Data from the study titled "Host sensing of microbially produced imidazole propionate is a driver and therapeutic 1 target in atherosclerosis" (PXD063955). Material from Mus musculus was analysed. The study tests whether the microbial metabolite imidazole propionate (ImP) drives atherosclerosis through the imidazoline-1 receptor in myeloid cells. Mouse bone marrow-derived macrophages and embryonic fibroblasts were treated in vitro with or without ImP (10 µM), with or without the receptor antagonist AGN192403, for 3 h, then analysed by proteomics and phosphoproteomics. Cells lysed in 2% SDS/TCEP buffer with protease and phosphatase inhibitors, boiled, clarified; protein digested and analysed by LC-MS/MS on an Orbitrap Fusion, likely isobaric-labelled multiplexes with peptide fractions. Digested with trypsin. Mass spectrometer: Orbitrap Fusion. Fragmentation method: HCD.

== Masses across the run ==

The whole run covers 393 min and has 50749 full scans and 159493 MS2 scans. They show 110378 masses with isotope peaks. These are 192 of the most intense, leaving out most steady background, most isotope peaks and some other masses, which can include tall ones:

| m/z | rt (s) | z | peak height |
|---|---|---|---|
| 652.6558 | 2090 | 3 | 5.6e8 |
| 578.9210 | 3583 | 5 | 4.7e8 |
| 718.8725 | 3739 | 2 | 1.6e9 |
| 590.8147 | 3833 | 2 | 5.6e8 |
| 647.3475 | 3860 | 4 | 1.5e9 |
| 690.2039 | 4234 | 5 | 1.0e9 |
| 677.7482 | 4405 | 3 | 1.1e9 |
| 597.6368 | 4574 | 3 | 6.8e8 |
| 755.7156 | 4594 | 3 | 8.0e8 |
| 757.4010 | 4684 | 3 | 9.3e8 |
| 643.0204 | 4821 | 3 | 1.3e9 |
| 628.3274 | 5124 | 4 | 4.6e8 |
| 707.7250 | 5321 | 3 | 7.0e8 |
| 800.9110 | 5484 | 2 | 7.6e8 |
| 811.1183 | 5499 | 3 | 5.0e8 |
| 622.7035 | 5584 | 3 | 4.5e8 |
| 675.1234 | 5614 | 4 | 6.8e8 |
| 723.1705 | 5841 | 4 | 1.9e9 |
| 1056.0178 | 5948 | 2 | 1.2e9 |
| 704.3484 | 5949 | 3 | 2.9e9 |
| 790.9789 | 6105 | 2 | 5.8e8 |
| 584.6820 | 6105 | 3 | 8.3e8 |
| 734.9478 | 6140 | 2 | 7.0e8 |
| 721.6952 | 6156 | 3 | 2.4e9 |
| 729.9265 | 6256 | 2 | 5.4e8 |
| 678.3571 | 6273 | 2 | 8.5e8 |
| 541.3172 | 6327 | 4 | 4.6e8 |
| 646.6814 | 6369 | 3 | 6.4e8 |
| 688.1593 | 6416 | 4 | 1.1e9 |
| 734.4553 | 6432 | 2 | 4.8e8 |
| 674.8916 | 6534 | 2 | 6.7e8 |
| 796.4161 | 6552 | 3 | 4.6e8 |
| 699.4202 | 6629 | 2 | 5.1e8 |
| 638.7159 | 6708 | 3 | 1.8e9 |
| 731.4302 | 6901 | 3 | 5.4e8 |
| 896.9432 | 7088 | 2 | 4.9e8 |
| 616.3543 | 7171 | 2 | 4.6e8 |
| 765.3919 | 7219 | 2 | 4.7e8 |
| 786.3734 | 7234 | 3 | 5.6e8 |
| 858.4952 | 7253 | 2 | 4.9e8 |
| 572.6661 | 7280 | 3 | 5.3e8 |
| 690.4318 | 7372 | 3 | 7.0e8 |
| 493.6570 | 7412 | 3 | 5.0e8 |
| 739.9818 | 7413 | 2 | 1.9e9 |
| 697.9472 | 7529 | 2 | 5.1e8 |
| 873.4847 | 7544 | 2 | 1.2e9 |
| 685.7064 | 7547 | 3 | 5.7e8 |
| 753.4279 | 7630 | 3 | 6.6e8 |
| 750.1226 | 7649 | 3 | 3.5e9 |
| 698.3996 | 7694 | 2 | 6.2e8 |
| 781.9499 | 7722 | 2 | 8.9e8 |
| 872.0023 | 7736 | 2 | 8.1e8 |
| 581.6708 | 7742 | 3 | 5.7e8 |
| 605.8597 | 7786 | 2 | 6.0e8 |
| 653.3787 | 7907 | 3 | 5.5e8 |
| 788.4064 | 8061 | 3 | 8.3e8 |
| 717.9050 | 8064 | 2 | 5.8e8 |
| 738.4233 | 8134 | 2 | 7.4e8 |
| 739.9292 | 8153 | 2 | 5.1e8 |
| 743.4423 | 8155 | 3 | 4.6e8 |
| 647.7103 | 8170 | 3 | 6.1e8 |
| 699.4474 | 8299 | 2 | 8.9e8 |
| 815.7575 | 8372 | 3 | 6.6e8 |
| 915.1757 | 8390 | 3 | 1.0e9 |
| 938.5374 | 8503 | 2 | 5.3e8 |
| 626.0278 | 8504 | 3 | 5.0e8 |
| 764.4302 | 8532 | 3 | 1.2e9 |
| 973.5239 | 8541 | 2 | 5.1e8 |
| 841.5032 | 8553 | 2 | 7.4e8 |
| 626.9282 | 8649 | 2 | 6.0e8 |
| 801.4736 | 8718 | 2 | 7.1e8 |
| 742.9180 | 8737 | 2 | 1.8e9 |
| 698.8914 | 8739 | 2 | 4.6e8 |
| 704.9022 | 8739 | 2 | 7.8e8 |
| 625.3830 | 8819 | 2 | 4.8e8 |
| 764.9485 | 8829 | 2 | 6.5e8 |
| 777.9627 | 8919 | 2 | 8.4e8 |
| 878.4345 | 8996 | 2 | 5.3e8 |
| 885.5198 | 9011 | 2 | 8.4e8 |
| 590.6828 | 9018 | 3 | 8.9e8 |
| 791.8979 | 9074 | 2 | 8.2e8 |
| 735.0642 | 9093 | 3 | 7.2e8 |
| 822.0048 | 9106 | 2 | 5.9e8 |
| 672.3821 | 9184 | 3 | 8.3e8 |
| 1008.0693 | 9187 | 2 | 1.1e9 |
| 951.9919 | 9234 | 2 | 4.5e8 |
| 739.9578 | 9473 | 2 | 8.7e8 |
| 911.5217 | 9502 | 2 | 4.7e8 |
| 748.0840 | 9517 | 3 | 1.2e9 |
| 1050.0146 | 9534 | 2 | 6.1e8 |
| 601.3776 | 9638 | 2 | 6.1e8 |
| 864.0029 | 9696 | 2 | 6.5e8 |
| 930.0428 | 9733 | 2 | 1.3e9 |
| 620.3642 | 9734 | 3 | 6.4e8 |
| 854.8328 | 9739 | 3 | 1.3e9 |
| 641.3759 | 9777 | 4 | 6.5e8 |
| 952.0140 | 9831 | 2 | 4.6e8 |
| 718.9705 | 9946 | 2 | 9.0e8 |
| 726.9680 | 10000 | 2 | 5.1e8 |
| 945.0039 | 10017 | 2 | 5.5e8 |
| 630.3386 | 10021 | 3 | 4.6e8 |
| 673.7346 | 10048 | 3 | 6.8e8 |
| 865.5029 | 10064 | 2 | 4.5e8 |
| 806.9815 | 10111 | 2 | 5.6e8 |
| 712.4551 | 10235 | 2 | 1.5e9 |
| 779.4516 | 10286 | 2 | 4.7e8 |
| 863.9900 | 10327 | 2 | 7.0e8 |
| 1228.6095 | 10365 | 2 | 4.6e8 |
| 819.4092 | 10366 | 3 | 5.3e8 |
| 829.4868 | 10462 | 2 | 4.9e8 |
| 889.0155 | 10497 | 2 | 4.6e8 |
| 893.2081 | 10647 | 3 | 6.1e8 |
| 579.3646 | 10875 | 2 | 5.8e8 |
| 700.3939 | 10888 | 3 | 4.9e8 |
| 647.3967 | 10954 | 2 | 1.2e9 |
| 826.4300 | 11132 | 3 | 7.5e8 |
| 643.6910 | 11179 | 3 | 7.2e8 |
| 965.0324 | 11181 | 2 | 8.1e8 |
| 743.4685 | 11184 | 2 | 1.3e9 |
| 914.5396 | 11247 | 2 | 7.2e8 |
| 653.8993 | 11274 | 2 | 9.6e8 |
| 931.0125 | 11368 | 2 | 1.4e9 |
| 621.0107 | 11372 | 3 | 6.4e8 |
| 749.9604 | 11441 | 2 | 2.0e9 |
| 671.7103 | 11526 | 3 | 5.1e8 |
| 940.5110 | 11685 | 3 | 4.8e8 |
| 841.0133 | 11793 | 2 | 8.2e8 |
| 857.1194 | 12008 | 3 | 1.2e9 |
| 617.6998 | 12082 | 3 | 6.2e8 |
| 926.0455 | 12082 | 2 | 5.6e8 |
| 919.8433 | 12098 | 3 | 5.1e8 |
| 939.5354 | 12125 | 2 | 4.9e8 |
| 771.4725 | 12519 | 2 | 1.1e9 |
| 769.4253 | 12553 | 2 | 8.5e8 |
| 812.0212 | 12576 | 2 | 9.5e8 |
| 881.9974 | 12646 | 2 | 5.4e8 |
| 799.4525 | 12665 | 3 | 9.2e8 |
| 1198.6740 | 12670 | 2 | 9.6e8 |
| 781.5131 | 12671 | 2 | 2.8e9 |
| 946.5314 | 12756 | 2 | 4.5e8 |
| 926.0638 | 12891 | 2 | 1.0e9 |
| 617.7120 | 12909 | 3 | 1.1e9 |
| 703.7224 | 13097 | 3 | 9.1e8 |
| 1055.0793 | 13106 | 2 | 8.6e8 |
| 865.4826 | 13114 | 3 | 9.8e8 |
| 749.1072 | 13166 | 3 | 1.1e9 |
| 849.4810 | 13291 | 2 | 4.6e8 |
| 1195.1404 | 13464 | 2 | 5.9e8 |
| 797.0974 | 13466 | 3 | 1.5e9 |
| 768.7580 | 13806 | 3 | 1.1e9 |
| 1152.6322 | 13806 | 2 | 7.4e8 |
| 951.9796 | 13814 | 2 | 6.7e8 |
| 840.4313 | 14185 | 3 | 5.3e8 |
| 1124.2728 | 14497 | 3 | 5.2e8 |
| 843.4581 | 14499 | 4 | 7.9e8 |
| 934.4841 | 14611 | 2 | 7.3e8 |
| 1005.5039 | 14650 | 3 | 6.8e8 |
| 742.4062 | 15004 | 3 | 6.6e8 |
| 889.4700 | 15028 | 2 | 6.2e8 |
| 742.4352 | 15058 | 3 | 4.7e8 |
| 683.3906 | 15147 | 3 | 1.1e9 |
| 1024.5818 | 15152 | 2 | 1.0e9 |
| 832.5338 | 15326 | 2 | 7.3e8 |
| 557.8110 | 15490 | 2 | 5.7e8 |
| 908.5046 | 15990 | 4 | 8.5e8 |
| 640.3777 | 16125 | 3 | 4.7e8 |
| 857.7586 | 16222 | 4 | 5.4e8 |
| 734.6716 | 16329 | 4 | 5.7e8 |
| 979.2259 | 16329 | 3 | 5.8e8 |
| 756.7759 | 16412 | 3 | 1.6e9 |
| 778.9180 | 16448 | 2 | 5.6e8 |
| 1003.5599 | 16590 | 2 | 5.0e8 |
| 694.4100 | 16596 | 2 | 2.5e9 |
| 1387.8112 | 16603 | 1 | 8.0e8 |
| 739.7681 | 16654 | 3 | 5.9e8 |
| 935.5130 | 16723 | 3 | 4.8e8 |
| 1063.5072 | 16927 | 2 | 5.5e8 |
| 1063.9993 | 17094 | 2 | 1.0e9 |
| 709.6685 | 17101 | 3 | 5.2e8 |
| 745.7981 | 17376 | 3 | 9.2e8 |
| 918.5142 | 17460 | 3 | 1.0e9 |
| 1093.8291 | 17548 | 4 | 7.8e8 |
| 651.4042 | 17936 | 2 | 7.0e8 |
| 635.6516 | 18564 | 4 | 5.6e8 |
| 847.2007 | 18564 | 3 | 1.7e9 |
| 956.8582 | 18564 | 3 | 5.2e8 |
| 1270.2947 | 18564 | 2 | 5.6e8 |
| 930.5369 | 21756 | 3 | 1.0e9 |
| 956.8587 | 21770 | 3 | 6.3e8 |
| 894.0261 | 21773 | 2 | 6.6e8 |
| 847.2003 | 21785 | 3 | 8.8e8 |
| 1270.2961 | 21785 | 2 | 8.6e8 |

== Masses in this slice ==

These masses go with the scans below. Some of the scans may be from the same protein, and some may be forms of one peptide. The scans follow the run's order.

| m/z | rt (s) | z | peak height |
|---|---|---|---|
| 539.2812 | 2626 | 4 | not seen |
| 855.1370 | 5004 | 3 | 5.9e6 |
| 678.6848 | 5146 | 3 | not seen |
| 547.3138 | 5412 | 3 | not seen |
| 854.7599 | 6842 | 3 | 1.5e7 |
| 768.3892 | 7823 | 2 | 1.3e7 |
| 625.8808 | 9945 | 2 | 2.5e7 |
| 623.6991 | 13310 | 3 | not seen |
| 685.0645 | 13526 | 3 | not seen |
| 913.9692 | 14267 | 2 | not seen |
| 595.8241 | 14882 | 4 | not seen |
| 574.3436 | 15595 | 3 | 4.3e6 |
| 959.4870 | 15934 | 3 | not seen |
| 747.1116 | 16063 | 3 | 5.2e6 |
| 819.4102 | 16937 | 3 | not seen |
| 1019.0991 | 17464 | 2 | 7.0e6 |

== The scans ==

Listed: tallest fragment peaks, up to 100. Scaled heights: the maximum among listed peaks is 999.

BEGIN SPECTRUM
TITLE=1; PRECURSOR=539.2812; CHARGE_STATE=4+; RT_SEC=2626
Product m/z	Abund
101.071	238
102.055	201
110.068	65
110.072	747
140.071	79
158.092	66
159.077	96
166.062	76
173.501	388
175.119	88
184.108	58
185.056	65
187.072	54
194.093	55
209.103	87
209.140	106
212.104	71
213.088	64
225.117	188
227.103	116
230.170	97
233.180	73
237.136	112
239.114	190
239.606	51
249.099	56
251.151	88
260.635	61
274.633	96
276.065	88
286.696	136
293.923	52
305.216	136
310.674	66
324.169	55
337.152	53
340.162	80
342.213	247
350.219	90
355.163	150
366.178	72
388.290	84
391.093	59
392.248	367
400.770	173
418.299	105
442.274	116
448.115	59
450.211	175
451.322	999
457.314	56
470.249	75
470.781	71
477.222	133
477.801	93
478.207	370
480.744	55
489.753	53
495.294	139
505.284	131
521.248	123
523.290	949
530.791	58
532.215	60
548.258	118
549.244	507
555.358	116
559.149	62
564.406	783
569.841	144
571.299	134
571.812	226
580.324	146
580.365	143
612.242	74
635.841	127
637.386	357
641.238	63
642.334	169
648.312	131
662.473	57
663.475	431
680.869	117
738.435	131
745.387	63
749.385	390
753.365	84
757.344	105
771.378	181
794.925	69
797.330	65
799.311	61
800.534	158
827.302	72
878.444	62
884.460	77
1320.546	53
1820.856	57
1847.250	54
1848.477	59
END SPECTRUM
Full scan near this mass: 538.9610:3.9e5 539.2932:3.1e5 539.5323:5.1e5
Ions assigned:
175.119  y1 +R
470.249  y4 +AHS
571.299  y5 +T
642.334  y6 +A
771.378  y7 +E
884.460  y8 +L
418.299  b1 +[+304.2071]-L
555.358  b2 +H
342.213  b3^2+ +Q
442.274  b5^2+ +LS
470.781  b6^2+ +G
571.812  b8^2+ +SD
635.841  b9^2+ +Q
158.092  y1-17
753.365  y7-18
101.071  imm Q
102.055  imm E
110.072  imm H
305.216  cleaved tag
Shortlist:
* [+304.2071]-LHQLSGSDQLEATAHSR (high, 90%)
Protein: C-Jun-amino-terminal kinase-interacting protein 4 (Spag9, Q58A65)

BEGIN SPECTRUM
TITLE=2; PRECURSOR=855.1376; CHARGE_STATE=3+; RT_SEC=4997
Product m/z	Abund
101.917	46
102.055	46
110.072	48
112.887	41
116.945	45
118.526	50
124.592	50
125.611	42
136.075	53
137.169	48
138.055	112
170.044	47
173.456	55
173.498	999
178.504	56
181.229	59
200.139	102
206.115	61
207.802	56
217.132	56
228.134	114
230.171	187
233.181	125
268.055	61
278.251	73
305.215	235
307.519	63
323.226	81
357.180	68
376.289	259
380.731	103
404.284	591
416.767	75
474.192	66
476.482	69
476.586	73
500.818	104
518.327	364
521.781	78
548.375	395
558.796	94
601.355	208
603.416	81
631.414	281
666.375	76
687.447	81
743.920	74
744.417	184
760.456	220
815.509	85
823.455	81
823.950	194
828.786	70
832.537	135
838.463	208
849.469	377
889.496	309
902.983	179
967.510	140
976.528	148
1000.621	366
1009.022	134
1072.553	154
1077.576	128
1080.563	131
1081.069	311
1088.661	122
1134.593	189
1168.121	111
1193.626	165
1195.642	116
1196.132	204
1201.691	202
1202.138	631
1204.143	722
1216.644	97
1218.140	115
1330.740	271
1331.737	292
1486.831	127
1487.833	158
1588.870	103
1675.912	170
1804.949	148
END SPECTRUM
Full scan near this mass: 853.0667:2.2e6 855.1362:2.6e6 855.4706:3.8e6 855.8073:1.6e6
Ions assigned:
548.375  y2 +PK[+304.2071]
832.537  y5 +GAR
416.767  y5^2+
1000.621  y7 +PA
500.818  y7^2+
1201.691  y9 +NS
601.355  y9^2+
1330.740  y10 +E
1486.831  y12 +GV
743.920  y12^2+
1080.563  y18^2+
404.284  b1 +[+304.2071]-V
518.327  b2 +N
631.414  b3 +L
760.456  b4 +E
889.496  b5 +E
976.528  b6 +S
1077.576  b7 +T
1134.593  b8 +G
687.447  y3-17
815.509  y5-17
1216.644  b9-17
376.289  a1
603.416  a3
849.469  precursor-17^3+
357.180  int NLE
102.055  imm E
305.215  cleaved tag
1081.069  y18^2+ 13C
1331.737  y10 13C
1487.833  y12 13C
Shortlist:
* [+304.2071]-VNLEESTGVENSPAGARPK[+304.2071] (very high, 99%)
Protein: Sec1 family domain-containing protein 1 (Scfd1, Q8BRF7)

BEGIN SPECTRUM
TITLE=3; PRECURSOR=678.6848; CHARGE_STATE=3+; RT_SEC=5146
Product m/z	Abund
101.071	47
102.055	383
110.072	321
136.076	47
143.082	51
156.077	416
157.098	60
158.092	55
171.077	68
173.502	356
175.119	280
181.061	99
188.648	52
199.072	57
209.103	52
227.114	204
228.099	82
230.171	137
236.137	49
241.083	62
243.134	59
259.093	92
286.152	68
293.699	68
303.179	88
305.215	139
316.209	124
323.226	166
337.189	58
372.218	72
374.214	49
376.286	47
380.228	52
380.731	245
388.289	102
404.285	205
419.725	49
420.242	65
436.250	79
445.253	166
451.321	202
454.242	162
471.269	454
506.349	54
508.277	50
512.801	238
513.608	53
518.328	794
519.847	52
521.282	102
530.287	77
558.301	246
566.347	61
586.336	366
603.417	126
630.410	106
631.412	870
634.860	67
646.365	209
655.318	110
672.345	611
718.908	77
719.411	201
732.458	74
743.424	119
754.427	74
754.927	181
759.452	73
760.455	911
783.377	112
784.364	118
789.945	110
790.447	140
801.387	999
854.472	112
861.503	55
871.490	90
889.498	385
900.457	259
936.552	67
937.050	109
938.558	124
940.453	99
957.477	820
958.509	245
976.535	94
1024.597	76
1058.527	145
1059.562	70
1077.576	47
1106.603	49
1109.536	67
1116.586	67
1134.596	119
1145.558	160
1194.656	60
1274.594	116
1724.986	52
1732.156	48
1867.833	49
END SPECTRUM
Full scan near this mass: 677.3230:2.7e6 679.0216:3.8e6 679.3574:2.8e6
Relative to scan 2, this peptide measures about 529.36 Da lighter. The peaks in common include scan 2's b1, b2, b3, b4, b5, b6, b7 and b8. Shifted by that mass, divided by the ion's charge: scan 2's y5 to 303.179 (y3 here), y7 to 471.269 (y5 here), y7^2+ to 236.137 (y5^2+ here), y9 to 672.345 (y7 here), y10 to 801.387 (y8 here).
Ions assigned:
175.119  y1 +R
303.179  y3 +GA
374.214  y4 +A
471.269  y5 +P
236.137  y5^2+
558.301  y6 +S
672.345  y7 +N
801.387  y8 +E
900.457  y9 +V
957.477  y10 +G
1058.527  y11 +T
1145.558  y12 +S
1274.594  y13 +E
404.285  b1 +[+304.2071]-V
518.328  b2 +N
631.412  b3 +L
760.455  b4 +E
889.498  b5 +E
976.535  b6 +S
1077.576  b7 +T
1134.596  b8 +G
158.092  y1-17
286.152  y3-17
454.242  y5-17
655.318  y7-17
783.377  y8-18
784.364  y8-17
940.453  y10-17
743.424  b4-17
871.490  b5-18
1059.562  b7-18
1116.586  b8-18
376.286  a1
603.417  a3
732.458  a4
861.503  a5
1106.603  a8
157.098  int GV
241.083  int EE-18
243.134  int LE
259.093  int EE
102.055  imm E
305.215  cleaved tag
Shortlist:
* [+304.2071]-VNLEESTGVENSPAGAR (very high, 99%)
Protein: Sec1 family domain-containing protein 1 (Scfd1, Q8BRF7)

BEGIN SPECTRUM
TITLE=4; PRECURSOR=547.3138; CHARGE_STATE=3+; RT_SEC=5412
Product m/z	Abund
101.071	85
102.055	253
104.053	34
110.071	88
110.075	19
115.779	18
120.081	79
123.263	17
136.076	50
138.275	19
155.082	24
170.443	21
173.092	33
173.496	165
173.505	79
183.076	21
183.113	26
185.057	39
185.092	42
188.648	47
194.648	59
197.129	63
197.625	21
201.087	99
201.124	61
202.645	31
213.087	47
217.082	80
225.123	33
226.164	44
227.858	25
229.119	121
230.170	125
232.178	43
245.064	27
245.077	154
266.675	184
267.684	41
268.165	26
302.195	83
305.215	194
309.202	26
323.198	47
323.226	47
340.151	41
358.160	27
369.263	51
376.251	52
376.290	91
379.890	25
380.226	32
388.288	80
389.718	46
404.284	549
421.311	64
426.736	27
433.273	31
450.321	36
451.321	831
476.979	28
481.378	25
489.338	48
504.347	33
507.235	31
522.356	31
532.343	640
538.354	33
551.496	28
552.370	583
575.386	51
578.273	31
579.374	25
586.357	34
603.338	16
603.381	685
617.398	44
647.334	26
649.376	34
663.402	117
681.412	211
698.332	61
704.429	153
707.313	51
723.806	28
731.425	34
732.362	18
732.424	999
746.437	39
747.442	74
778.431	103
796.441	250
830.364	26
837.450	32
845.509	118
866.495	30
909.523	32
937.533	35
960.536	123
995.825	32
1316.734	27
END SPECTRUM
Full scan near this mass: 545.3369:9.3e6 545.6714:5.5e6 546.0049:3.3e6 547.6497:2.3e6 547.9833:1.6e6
Ions assigned:
451.321  y1 +K[+304.2071]
226.164  y1^2+
552.370  y2 +T
681.412  y3 +E
866.495  y5 +QG
433.273  b1 +[+304.2071]-Q
532.343  b2 +V
603.381  b3 +A
267.684  y2-18^2+
663.402  y3-18
586.357  b3-17
504.347  a2
575.386  a3
101.071  imm Q
102.055  imm E
305.215  cleaved tag
Shortlist:
* [+304.2071]-QVANGQGETK[+304.2071] (very high, 99%)
Protein: C-Jun-amino-terminal kinase-interacting protein 4 (Spag9, Q58A65)
Probable co-eluting peptide: [+304.2071]-VQAELDETK[+304.2071], 3+, precursor 547.65. Ions: b4 732.424, y4 796.441, b5 845.509, y5 909.523, b6 960.536

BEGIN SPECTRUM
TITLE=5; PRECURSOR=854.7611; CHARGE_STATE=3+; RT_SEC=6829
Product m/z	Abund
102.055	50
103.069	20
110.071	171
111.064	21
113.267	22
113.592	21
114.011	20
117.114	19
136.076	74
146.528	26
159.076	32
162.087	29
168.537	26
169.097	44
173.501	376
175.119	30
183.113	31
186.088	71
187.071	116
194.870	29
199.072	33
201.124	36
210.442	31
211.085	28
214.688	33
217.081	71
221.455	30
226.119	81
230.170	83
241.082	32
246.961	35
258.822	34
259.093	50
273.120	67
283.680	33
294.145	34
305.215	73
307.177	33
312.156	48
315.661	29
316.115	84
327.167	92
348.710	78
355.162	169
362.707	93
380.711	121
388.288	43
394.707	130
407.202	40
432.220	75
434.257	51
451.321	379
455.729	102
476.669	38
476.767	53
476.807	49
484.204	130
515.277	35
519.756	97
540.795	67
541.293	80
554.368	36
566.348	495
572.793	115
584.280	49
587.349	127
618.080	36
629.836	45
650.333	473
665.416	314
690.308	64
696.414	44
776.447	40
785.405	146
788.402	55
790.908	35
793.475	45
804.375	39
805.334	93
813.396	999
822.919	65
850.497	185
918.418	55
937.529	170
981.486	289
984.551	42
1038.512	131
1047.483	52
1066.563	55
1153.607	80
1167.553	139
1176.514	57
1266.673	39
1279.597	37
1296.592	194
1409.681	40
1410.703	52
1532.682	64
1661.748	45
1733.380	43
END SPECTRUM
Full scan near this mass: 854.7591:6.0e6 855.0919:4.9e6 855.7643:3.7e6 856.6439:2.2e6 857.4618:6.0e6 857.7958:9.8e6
Ions assigned:
451.321  y1 +K[+304.2071]
566.348  y2 +D
283.680  y2^2+
665.416  y3 +V
793.475  y4 +Q
850.497  y5 +G
937.529  y6 +S
1066.563  y7 +E
1153.607  y8 +S
434.257  b1 +[+304.2071]-E
650.333  b3 +TD
813.396  b4 +Y
981.486  b6 +PA
1038.512  b7 +G
1167.553  b8 +E
1296.592  b9 +E
1409.681  b10 +L
776.447  y4-17
785.405  a4
159.076  int GE-28
169.097  int PA
183.113  int LS-18
186.088  int GQ
187.071  int GE
199.072  int TD-18
201.124  int LS
217.081  int TD
226.119  int PAG
241.082  int EE-18
259.093  int EE
273.120  int SGQ
316.115  int GEE
355.162  int PAGE
484.204  int PAGEE
102.055  imm E
136.076  imm Y
305.215  cleaved tag
Shortlist:
* [+304.2071]-ETDYPAGEELSESGQVDK[+304.2071] (very high, 99%)
Protein: C-Jun-amino-terminal kinase-interacting protein 4 (Spag9, Q58A65)

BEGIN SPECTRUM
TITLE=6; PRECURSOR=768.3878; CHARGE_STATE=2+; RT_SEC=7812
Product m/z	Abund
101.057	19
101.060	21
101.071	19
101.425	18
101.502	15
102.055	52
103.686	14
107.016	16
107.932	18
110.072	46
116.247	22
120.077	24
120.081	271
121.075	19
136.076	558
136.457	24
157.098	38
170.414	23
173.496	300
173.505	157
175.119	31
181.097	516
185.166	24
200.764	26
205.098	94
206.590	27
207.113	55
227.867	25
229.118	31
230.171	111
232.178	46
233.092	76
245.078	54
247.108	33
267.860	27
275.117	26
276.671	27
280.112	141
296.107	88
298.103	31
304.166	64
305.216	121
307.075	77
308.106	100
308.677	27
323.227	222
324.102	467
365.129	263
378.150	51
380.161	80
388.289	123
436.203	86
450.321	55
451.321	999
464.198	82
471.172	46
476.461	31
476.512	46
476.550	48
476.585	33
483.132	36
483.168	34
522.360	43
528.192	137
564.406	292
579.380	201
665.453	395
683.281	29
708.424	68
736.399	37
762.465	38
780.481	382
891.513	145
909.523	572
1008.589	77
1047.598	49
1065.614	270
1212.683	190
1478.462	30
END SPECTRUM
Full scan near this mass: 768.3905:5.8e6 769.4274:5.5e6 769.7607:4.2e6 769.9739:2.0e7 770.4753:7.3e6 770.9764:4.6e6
Ions assigned:
451.321  y1 +K[+304.2071]
564.406  y2 +L
665.453  y3 +T
780.481  y4 +D
909.523  y5 +E
1008.589  y6 +V
1065.614  y7 +G
1212.683  y8 +F
324.102  b2 +YC[+57.0215]
471.172  b3 +F
528.192  b4 +G
762.465  y4-18
891.513  y5-18
1047.598  y7-18
296.107  a2
157.098  int GV
205.098  int FG
229.118  int VE
245.078  int ED
280.112  int C[+57.0215]F-28
304.166  int FGV
308.106  int C[+57.0215]F
365.129  int C[+57.0215]FG
464.198  int C[+57.0215]FGV
102.055  imm E
120.081  imm F
136.076  imm Y
305.216  cleaved tag
Shortlist:
* YC[+57.0215]FGVEDTLK[+304.2071] (very high, 99%)
Protein: Eukaryotic peptide chain release factor subunit 1 (Etf1, Q8BWY3)

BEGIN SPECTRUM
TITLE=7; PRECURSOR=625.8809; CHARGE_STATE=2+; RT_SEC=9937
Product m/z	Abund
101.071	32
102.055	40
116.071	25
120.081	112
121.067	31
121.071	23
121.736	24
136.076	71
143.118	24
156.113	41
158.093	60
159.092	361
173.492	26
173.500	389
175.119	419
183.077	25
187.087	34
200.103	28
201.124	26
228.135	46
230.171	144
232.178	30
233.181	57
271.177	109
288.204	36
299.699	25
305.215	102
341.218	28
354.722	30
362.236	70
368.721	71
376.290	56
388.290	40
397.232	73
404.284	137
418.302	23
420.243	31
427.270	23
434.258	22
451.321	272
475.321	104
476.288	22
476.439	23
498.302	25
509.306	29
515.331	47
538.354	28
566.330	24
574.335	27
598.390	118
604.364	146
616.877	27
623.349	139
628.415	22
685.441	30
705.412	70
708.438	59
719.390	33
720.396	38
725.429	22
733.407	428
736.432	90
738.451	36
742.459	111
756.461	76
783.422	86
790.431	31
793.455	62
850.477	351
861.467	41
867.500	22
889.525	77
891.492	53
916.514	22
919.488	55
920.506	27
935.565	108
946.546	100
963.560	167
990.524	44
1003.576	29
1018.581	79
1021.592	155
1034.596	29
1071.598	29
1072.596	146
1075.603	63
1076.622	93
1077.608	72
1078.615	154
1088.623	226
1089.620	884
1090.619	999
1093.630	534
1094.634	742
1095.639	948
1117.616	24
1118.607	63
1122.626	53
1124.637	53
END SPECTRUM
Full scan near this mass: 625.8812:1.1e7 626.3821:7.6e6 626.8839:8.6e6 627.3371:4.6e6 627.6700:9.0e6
Ions assigned:
175.119  y1 +R
288.204  y2 +L
515.331  y5 +GGI
628.415  y6 +I
685.441  y7 +G
742.459  y8 +G
889.525  y9 +F
362.236  b1 +[+304.2071]-G
509.306  b2 +F
566.330  b3 +G
623.349  b4 +G
736.432  b5 +I
793.455  b6 +G
850.477  b7 +G
963.560  b8 +I
158.093  y1-17
271.177  y2-17
498.302  y5-17
725.429  y8-17
708.438  a5
935.565  a8
616.877  precursor-18^2+
120.081  imm F
305.215  cleaved tag
Shortlist:
* [+304.2071]-GFGGIGGILR (very high, 99%)
Protein: Eukaryotic peptide chain release factor subunit 1 (Etf1, Q8BWY3)

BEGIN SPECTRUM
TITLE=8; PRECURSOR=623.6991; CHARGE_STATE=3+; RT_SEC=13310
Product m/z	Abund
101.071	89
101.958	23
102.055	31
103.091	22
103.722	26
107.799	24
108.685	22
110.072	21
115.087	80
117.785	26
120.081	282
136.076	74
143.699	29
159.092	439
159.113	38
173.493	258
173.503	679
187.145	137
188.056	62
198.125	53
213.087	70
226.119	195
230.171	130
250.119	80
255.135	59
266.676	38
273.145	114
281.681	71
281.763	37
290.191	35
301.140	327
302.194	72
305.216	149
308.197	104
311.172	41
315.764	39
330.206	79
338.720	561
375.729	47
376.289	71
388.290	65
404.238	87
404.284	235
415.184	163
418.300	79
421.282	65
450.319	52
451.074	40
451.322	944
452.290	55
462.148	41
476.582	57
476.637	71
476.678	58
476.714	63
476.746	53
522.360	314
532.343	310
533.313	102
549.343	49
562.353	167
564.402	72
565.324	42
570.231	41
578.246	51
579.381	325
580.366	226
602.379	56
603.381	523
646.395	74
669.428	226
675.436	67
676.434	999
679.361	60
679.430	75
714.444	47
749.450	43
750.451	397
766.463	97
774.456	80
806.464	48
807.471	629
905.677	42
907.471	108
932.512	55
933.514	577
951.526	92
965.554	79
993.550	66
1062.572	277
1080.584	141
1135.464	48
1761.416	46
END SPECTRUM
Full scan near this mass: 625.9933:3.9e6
Ions assigned:
451.322  y1 +K[+304.2071]
579.381  y2 +Q
290.191  y2^2+
676.434  y3 +P
338.720  y3^2+
404.284  b1 +[+304.2071]-V
532.343  b2 +Q
603.381  b3 +A
750.451  b4 +F
807.471  b5 +G
993.550  b6 +W
1080.584  b7 +S
562.353  y2-17
281.681  y2-17^2+
330.206  y3-17^2+
1062.572  b7-18
376.289  a1
965.554  a6
198.125  int PQ-28
226.119  int PQ
101.071  imm Q
120.081  imm F
159.092  imm W
305.216  cleaved tag
Shortlist:
* [+304.2071]-VQAFGWSLPQK[+304.2071] (very high, 99%)
Protein: C-Jun-amino-terminal kinase-interacting protein 4 (Spag9, Q58A65)

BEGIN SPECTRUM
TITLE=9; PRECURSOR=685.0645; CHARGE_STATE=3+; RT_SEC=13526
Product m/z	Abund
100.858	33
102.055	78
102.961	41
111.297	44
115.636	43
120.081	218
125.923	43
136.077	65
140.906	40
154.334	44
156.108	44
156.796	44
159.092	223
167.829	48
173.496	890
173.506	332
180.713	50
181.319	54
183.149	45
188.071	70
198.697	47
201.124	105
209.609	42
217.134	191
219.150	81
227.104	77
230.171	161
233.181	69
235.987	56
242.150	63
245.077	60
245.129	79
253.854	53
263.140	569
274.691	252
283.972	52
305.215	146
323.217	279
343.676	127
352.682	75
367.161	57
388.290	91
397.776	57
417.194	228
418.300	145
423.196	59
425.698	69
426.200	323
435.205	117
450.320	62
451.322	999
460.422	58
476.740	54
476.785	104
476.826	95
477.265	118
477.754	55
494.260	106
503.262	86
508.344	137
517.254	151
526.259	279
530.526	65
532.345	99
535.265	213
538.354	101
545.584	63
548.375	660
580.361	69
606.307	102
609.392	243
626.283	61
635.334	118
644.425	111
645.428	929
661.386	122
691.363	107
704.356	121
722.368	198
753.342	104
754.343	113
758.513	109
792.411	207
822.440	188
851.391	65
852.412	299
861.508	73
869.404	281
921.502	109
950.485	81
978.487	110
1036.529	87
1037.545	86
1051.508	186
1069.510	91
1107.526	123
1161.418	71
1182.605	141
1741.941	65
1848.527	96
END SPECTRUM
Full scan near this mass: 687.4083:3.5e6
Ions assigned:
451.322  y1 +K[+304.2071]
548.375  y2 +P
274.691  y2^2+
645.428  y3 +P
323.217  y3^2+
758.513  y4 +I
477.265  b2 +[+304.2071]-GN[+0.9840]
635.334  b4 +GT
722.368  b5 +S
869.404  b6 +M[+15.9949]
1182.605  b9 +ISL
704.356  b5-18
851.391  b6-18
1051.508  b8-18
305.215  cleaved tag
Shortlist:
* [+304.2071]-GN[+0.9840]GTSM[+15.9949]ISLIIPPK[+304.2071] (very high, 98%)
Protein: Eukaryotic peptide chain release factor subunit 1 (Etf1, Q8BWY3)

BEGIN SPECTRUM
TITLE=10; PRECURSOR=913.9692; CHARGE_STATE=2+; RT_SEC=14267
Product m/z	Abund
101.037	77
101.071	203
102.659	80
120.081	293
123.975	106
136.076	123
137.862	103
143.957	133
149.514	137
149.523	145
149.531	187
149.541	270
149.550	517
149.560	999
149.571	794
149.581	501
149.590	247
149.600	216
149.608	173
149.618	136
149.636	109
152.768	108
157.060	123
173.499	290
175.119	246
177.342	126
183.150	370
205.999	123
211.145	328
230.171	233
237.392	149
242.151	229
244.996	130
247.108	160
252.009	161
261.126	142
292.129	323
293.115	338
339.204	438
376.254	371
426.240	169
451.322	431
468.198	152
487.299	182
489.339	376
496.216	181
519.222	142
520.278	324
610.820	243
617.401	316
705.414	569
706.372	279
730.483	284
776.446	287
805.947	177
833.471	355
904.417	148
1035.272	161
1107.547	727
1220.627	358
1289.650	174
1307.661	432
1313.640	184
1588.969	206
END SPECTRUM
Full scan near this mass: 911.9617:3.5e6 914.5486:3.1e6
Ions assigned:
520.278  y4
376.254  b1 +[+304.2071]-A
489.339  b2 +L
705.414  b4 +TD
776.446  b5 +A
833.471  b6 +G
1107.547  b8 +C[+57.0215]N
1220.627  b9 +L
1307.661  b10 +S
292.129  y2-18
293.115  y2-17
1289.650  b10-18
339.204  int PLQ
101.071  imm Q
136.076  imm Y
Shortlist:
* [+304.2071]-ALTDAGC[+57.0215]NLSPLQY (very high, 99%)
Protein: Sec1 family domain-containing protein 1 (Scfd1, Q8BRF7)

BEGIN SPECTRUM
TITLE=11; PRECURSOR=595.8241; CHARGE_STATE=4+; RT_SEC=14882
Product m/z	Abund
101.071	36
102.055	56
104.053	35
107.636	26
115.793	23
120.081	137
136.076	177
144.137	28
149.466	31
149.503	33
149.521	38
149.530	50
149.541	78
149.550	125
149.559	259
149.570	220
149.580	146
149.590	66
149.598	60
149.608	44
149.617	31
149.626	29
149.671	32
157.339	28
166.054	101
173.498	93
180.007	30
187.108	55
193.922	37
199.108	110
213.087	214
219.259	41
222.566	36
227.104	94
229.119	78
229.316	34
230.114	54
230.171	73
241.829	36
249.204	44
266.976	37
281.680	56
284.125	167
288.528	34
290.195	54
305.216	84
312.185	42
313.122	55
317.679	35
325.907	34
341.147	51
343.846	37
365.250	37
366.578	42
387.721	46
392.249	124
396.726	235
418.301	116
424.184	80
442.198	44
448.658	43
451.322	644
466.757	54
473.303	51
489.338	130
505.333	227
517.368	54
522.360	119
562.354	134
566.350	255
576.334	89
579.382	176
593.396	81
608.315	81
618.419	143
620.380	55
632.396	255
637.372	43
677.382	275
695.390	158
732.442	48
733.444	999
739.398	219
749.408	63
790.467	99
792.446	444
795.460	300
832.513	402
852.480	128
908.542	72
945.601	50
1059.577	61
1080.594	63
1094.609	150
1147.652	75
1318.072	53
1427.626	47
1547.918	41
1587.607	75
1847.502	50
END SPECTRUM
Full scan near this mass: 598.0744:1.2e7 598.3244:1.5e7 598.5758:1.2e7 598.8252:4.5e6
Ions assigned:
451.322  y1 +K[+304.2071]
566.350  y2 +D
695.390  y3 +E
792.446  y4 +P
396.726  y4^2+
392.249  b1 +[+304.2071]-S
505.333  b2 +L
618.419  b3 +L
733.444  b4 +D
832.513  b5 +V
945.601  b6 +I
1147.652  b8 +SD
677.382  y3-18
387.721  y4-18^2+
466.757  y6-18^2+
608.315  y9-18^2+
230.114  int AGT
284.125  int PDA
341.147  int PDAG
442.198  int PDAGT
102.055  imm E
305.216  cleaved tag
Shortlist:
* [+304.2071]-SLLDVISDPDAGTPEDK[+304.2071] (very high, 99%)
Protein: Sec1 family domain-containing protein 1 (Scfd1, Q8BRF7)

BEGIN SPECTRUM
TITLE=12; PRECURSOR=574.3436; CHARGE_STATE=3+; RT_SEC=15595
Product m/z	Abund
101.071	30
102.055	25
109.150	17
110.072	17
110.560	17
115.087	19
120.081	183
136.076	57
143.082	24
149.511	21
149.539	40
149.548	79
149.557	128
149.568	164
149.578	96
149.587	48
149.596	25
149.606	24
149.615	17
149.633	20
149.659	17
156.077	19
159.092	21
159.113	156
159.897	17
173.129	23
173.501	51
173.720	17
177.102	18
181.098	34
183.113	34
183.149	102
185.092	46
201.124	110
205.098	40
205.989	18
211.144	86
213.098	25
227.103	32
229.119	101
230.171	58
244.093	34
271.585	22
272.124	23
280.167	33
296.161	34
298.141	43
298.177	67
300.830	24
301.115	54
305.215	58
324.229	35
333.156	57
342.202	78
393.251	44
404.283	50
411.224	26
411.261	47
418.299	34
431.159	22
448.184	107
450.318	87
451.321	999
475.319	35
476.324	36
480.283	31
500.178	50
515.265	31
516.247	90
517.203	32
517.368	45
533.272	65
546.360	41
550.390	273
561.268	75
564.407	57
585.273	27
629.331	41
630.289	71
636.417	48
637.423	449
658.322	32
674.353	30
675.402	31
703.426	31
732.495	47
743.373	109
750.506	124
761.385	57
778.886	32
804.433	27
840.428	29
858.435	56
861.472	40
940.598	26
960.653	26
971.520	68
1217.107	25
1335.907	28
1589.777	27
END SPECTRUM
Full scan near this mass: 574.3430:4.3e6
Ions assigned:
451.321  y1 +K[+304.2071]
550.390  y2 +V
637.423  y3 +S
750.506  y4 +L
205.098  b2 +FG
333.156  b3 +Q
448.184  b4 +D
561.268  b5 +I
674.353  b6 +I
761.385  b7 +S
858.435  b8 +P
971.520  b9 +L
732.495  y4-18
431.159  b4-17
743.373  b7-18
840.428  b8-18
177.102  a2
533.272  a5
173.129  int IS-28
183.113  int IS-18
183.149  int PL-28
185.092  int SP
201.124  int IS
211.144  int PL
229.119  int DI
244.093  int QD
280.167  int ISP-18
298.177  int ISP
301.115  int GQD
324.229  int PLL
342.202  int DII
411.261  int IISP
101.071  imm Q
120.081  imm F
305.215  cleaved tag
Shortlist:
* FGQDIISPLLSVK[+304.2071] (very high, 99%)
Protein: Sec1 family domain-containing protein 1 (Scfd1, Q8BRF7)

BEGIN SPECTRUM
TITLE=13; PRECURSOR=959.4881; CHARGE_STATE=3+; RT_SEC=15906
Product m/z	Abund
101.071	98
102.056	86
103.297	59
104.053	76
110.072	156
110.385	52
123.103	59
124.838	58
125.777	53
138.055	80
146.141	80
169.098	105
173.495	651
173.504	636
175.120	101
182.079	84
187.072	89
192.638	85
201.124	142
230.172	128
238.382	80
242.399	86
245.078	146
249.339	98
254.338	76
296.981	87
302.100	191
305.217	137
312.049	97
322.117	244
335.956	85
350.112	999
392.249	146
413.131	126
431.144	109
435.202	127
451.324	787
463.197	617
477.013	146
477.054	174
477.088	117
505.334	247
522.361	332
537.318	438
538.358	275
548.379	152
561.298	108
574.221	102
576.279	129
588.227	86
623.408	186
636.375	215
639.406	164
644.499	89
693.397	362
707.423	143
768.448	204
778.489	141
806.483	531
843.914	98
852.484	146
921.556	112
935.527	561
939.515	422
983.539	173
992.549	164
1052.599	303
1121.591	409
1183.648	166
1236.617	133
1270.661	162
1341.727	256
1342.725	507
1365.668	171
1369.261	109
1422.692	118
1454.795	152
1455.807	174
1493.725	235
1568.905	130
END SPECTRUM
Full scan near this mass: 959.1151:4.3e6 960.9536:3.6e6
Ions assigned:
451.324  y1 +K[+304.2071]
522.361  y2 +A
623.408  y3 +T
852.484  y5 +DN
939.515  y6 +S
1052.599  y7 +L
1183.648  y8 +M
1454.795  y11 +AIS
392.249  b1 +[+304.2071]-S
505.334  b2 +I
636.375  b3 +M
693.397  b4 +G
806.483  b5 +L
935.527  b6 +E
992.549  b7 +G
1121.591  b8 +E
1236.617  b9 +D
1365.668  b10 +E
1422.692  b11 +G
1493.725  b12 +A
778.489  a5
302.100  int GED
431.144  int EGED
102.056  imm E
104.053  imm M
305.217  cleaved tag
1455.807  y11 13C
Shortlist:
* [+304.2071]-SIMGLEGEDEGAISMLSDNTAK[+304.2071] (very high, 99%)
Protein: Sec1 family domain-containing protein 1 (Scfd1, Q8BRF7)

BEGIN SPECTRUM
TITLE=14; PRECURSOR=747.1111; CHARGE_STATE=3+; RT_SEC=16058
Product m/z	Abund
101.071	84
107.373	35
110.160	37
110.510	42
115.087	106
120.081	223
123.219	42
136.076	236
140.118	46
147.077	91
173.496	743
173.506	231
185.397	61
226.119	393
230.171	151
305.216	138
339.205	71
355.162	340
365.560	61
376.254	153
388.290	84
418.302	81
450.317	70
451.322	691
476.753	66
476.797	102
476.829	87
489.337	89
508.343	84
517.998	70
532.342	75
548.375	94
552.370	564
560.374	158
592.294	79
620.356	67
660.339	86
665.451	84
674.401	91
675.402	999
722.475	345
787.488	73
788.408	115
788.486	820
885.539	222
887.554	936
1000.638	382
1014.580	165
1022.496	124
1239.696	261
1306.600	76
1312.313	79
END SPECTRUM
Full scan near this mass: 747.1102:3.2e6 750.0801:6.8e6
Ions assigned:
451.322  y1 +K[+304.2071]
552.370  y2 +T
665.451  y3 +I
722.475  y4 +G
885.539  y5 +Y
1014.580  y6 +E
1239.696  y8 +PQ
620.356  y8^2+
376.254  b1 +[+304.2071]-A
489.337  b2 +L
560.374  b3 +A
675.402  b4 +D
788.486  b5 +I
887.554  b6 +V
1000.638  b7 +I
226.119  int PQ
339.205  int IPQ
355.162  int PQE
101.071  imm Q
136.076  imm Y
305.216  cleaved tag
Shortlist:
* [+304.2071]-ALADIVIPQEYGITK[+304.2071] (very high, 99%)
Protein: Inositol hexakisphosphate and diphosphoinositol-pentakisphosphate kinase 2 (Ppip5k2, Q6ZQB6)

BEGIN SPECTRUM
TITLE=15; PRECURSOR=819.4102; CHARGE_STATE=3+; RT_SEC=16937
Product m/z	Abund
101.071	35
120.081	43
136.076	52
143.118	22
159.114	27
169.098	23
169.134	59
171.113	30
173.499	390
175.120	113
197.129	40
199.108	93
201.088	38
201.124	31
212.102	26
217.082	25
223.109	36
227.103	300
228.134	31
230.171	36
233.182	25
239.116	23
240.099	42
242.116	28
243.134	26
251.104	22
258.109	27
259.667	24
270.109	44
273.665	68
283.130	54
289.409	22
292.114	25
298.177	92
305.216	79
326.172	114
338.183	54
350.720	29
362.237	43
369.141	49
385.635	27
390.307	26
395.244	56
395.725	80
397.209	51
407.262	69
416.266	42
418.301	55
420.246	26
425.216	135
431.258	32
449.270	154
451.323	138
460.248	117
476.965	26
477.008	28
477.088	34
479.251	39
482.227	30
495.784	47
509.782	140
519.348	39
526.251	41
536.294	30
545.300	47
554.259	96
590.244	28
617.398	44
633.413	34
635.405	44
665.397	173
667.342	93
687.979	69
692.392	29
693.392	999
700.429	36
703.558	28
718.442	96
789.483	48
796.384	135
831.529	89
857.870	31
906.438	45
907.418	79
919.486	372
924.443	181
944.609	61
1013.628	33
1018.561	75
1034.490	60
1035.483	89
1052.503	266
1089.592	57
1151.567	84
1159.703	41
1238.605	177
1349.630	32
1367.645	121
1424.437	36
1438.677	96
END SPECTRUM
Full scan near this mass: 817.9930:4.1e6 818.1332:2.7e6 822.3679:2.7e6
Ions assigned:
175.120  y1 +R
338.183  y2 +Y
425.216  y3 +S
554.259  y4 +E
667.342  y5 +L
796.384  y6 +E
924.443  y7 +Q
1052.503  y8 +Q
1151.567  y9 +V
1238.605  y10 +S
1367.645  y11 +E
1438.677  y12 +A
362.237  b1 +[+304.2071]-G
449.270  b2 +S
693.392  b4 +PF
919.486  b6 +PE
1018.561  b7 +V
1089.592  b8 +A
906.438  y7-18
907.418  y7-17
1034.490  y8-18
1035.483  y8-17
1349.630  y11-18
431.258  b2-18
665.397  a4
143.118  int VA-28
171.113  int VA
199.108  int PE-28
201.088  int AE
217.082  int ES
223.109  int SY-28
227.103  int PE
228.134  int VQ
240.099  int QE-18
243.134  int EL
251.104  int SY
258.109  int QE
326.172  int PEV
397.209  int PEVA
526.251  int PEVAE
101.071  imm Q
120.081  imm F
136.076  imm Y
305.216  cleaved tag
Shortlist:
* [+304.2071]-GSPFPEVAESVQQELESYR (very high, 99%)
Protein: Sec1 family domain-containing protein 1 (Scfd1, Q8BRF7)

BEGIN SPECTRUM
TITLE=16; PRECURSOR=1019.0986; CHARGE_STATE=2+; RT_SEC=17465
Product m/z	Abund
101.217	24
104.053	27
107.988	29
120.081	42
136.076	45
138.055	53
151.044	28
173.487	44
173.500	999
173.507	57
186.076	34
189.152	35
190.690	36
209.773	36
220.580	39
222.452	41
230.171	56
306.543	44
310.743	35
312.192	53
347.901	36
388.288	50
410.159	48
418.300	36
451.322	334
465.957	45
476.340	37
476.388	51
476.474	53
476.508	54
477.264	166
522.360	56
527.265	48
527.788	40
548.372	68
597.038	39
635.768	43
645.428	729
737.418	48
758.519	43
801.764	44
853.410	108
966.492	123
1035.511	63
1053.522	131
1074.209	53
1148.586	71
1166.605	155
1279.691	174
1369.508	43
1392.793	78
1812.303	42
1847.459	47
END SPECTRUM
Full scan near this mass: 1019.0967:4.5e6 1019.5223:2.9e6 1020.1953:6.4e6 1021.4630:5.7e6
Relative to scan 9, the neutral mass is about 15.99 Da lighter. Recurring here: that scan's b2, y1, y2, y3 and y4. Shifted by that mass: scan 9's b6 to 853.410, b9 to 1166.605.
Ions assigned:
451.322  y1 +K[+304.2071]
548.372  y2 +P
645.428  y3 +P
758.519  y4 +I
477.264  b2 +[+304.2071]-GN[+0.9840]
853.410  b6
966.492  b7 +I
1053.522  b8 +S
1166.605  b9 +L
1279.691  b10 +I
1392.793  b11 +I
1035.511  b8-18
1148.586  b9-18
104.053  imm M
Shortlist:
* [+304.2071]-GN[+0.9840]GTSMISLIIPPK[+304.2071] (very high, 98%)
Protein: Eukaryotic peptide chain release factor subunit 1 (Etf1, Q8BWY3)

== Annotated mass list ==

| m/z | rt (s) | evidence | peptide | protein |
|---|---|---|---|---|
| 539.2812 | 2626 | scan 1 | [+304.2071]-LHQLSGSDQLEATAHSR | Spag9 |
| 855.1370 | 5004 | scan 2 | [+304.2071]-VNLEESTGVENSPAGARPK[+304.2071] | Scfd1 |
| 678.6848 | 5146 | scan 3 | [+304.2071]-VNLEESTGVENSPAGAR | Scfd1 |
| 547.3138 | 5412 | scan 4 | [+304.2071]-QVANGQGETK[+304.2071] | Spag9 |
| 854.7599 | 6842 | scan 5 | [+304.2071]-ETDYPAGEELSESGQVDK[+304.2071] | Spag9 |
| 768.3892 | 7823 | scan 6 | YC[+57.0215]FGVEDTLK[+304.2071] | Etf1 |
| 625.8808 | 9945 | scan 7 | [+304.2071]-GFGGIGGILR | Etf1 |
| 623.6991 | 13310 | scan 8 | [+304.2071]-VQAFGWSLPQK[+304.2071] | Spag9 |
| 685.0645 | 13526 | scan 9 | [+304.2071]-GN[+0.9840]GTSM[+15.9949]ISLIIPPK[+304.2071] | Etf1 |
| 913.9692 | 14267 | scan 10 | [+304.2071]-ALTDAGC[+57.0215]NLSPLQY | Scfd1 |
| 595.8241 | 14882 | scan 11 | [+304.2071]-SLLDVISDPDAGTPEDK[+304.2071] | Scfd1 |
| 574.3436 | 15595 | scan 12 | FGQDIISPLLSVK[+304.2071] | Scfd1 |
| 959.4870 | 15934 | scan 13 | [+304.2071]-SIMGLEGEDEGAISMLSDNTAK[+304.2071] | Scfd1 |
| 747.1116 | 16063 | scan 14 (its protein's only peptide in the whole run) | [+304.2071]-ALADIVIPQEYGITK[+304.2071] | Ppip5k2 (rests on one peptide) |
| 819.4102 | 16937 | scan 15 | [+304.2071]-GSPFPEVAESVQQELESYR | Scfd1 |
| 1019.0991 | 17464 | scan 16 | [+304.2071]-GN[+0.9840]GTSMISLIIPPK[+304.2071] | Etf1 |

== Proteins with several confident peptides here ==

- Scans 1, 4, 5 and 8: 4 peptides of C-Jun-amino-terminal kinase-interacting protein 4 (Spag9, Q58A65). These scans cover residues 179-195, 643-653, 656-665 and 803-820 of its 1321 residues.
- Scans 2, 3, 10, 11, 12, 13 and 15: 7 peptides of Sec1 family domain-containing protein 1 (Scfd1, Q8BRF7). These scans cover residues 48-60, 289-307, 328-346, 357-378, 434-450 and 476-489 of its 639 residues.
- Scans 6, 7, 9 and 16: 3 peptides of Eukaryotic peptide chain release factor subunit 1 (Etf1, Q8BWY3). These scans cover residues 29-42, 301-310 and 405-414 of its 437 residues.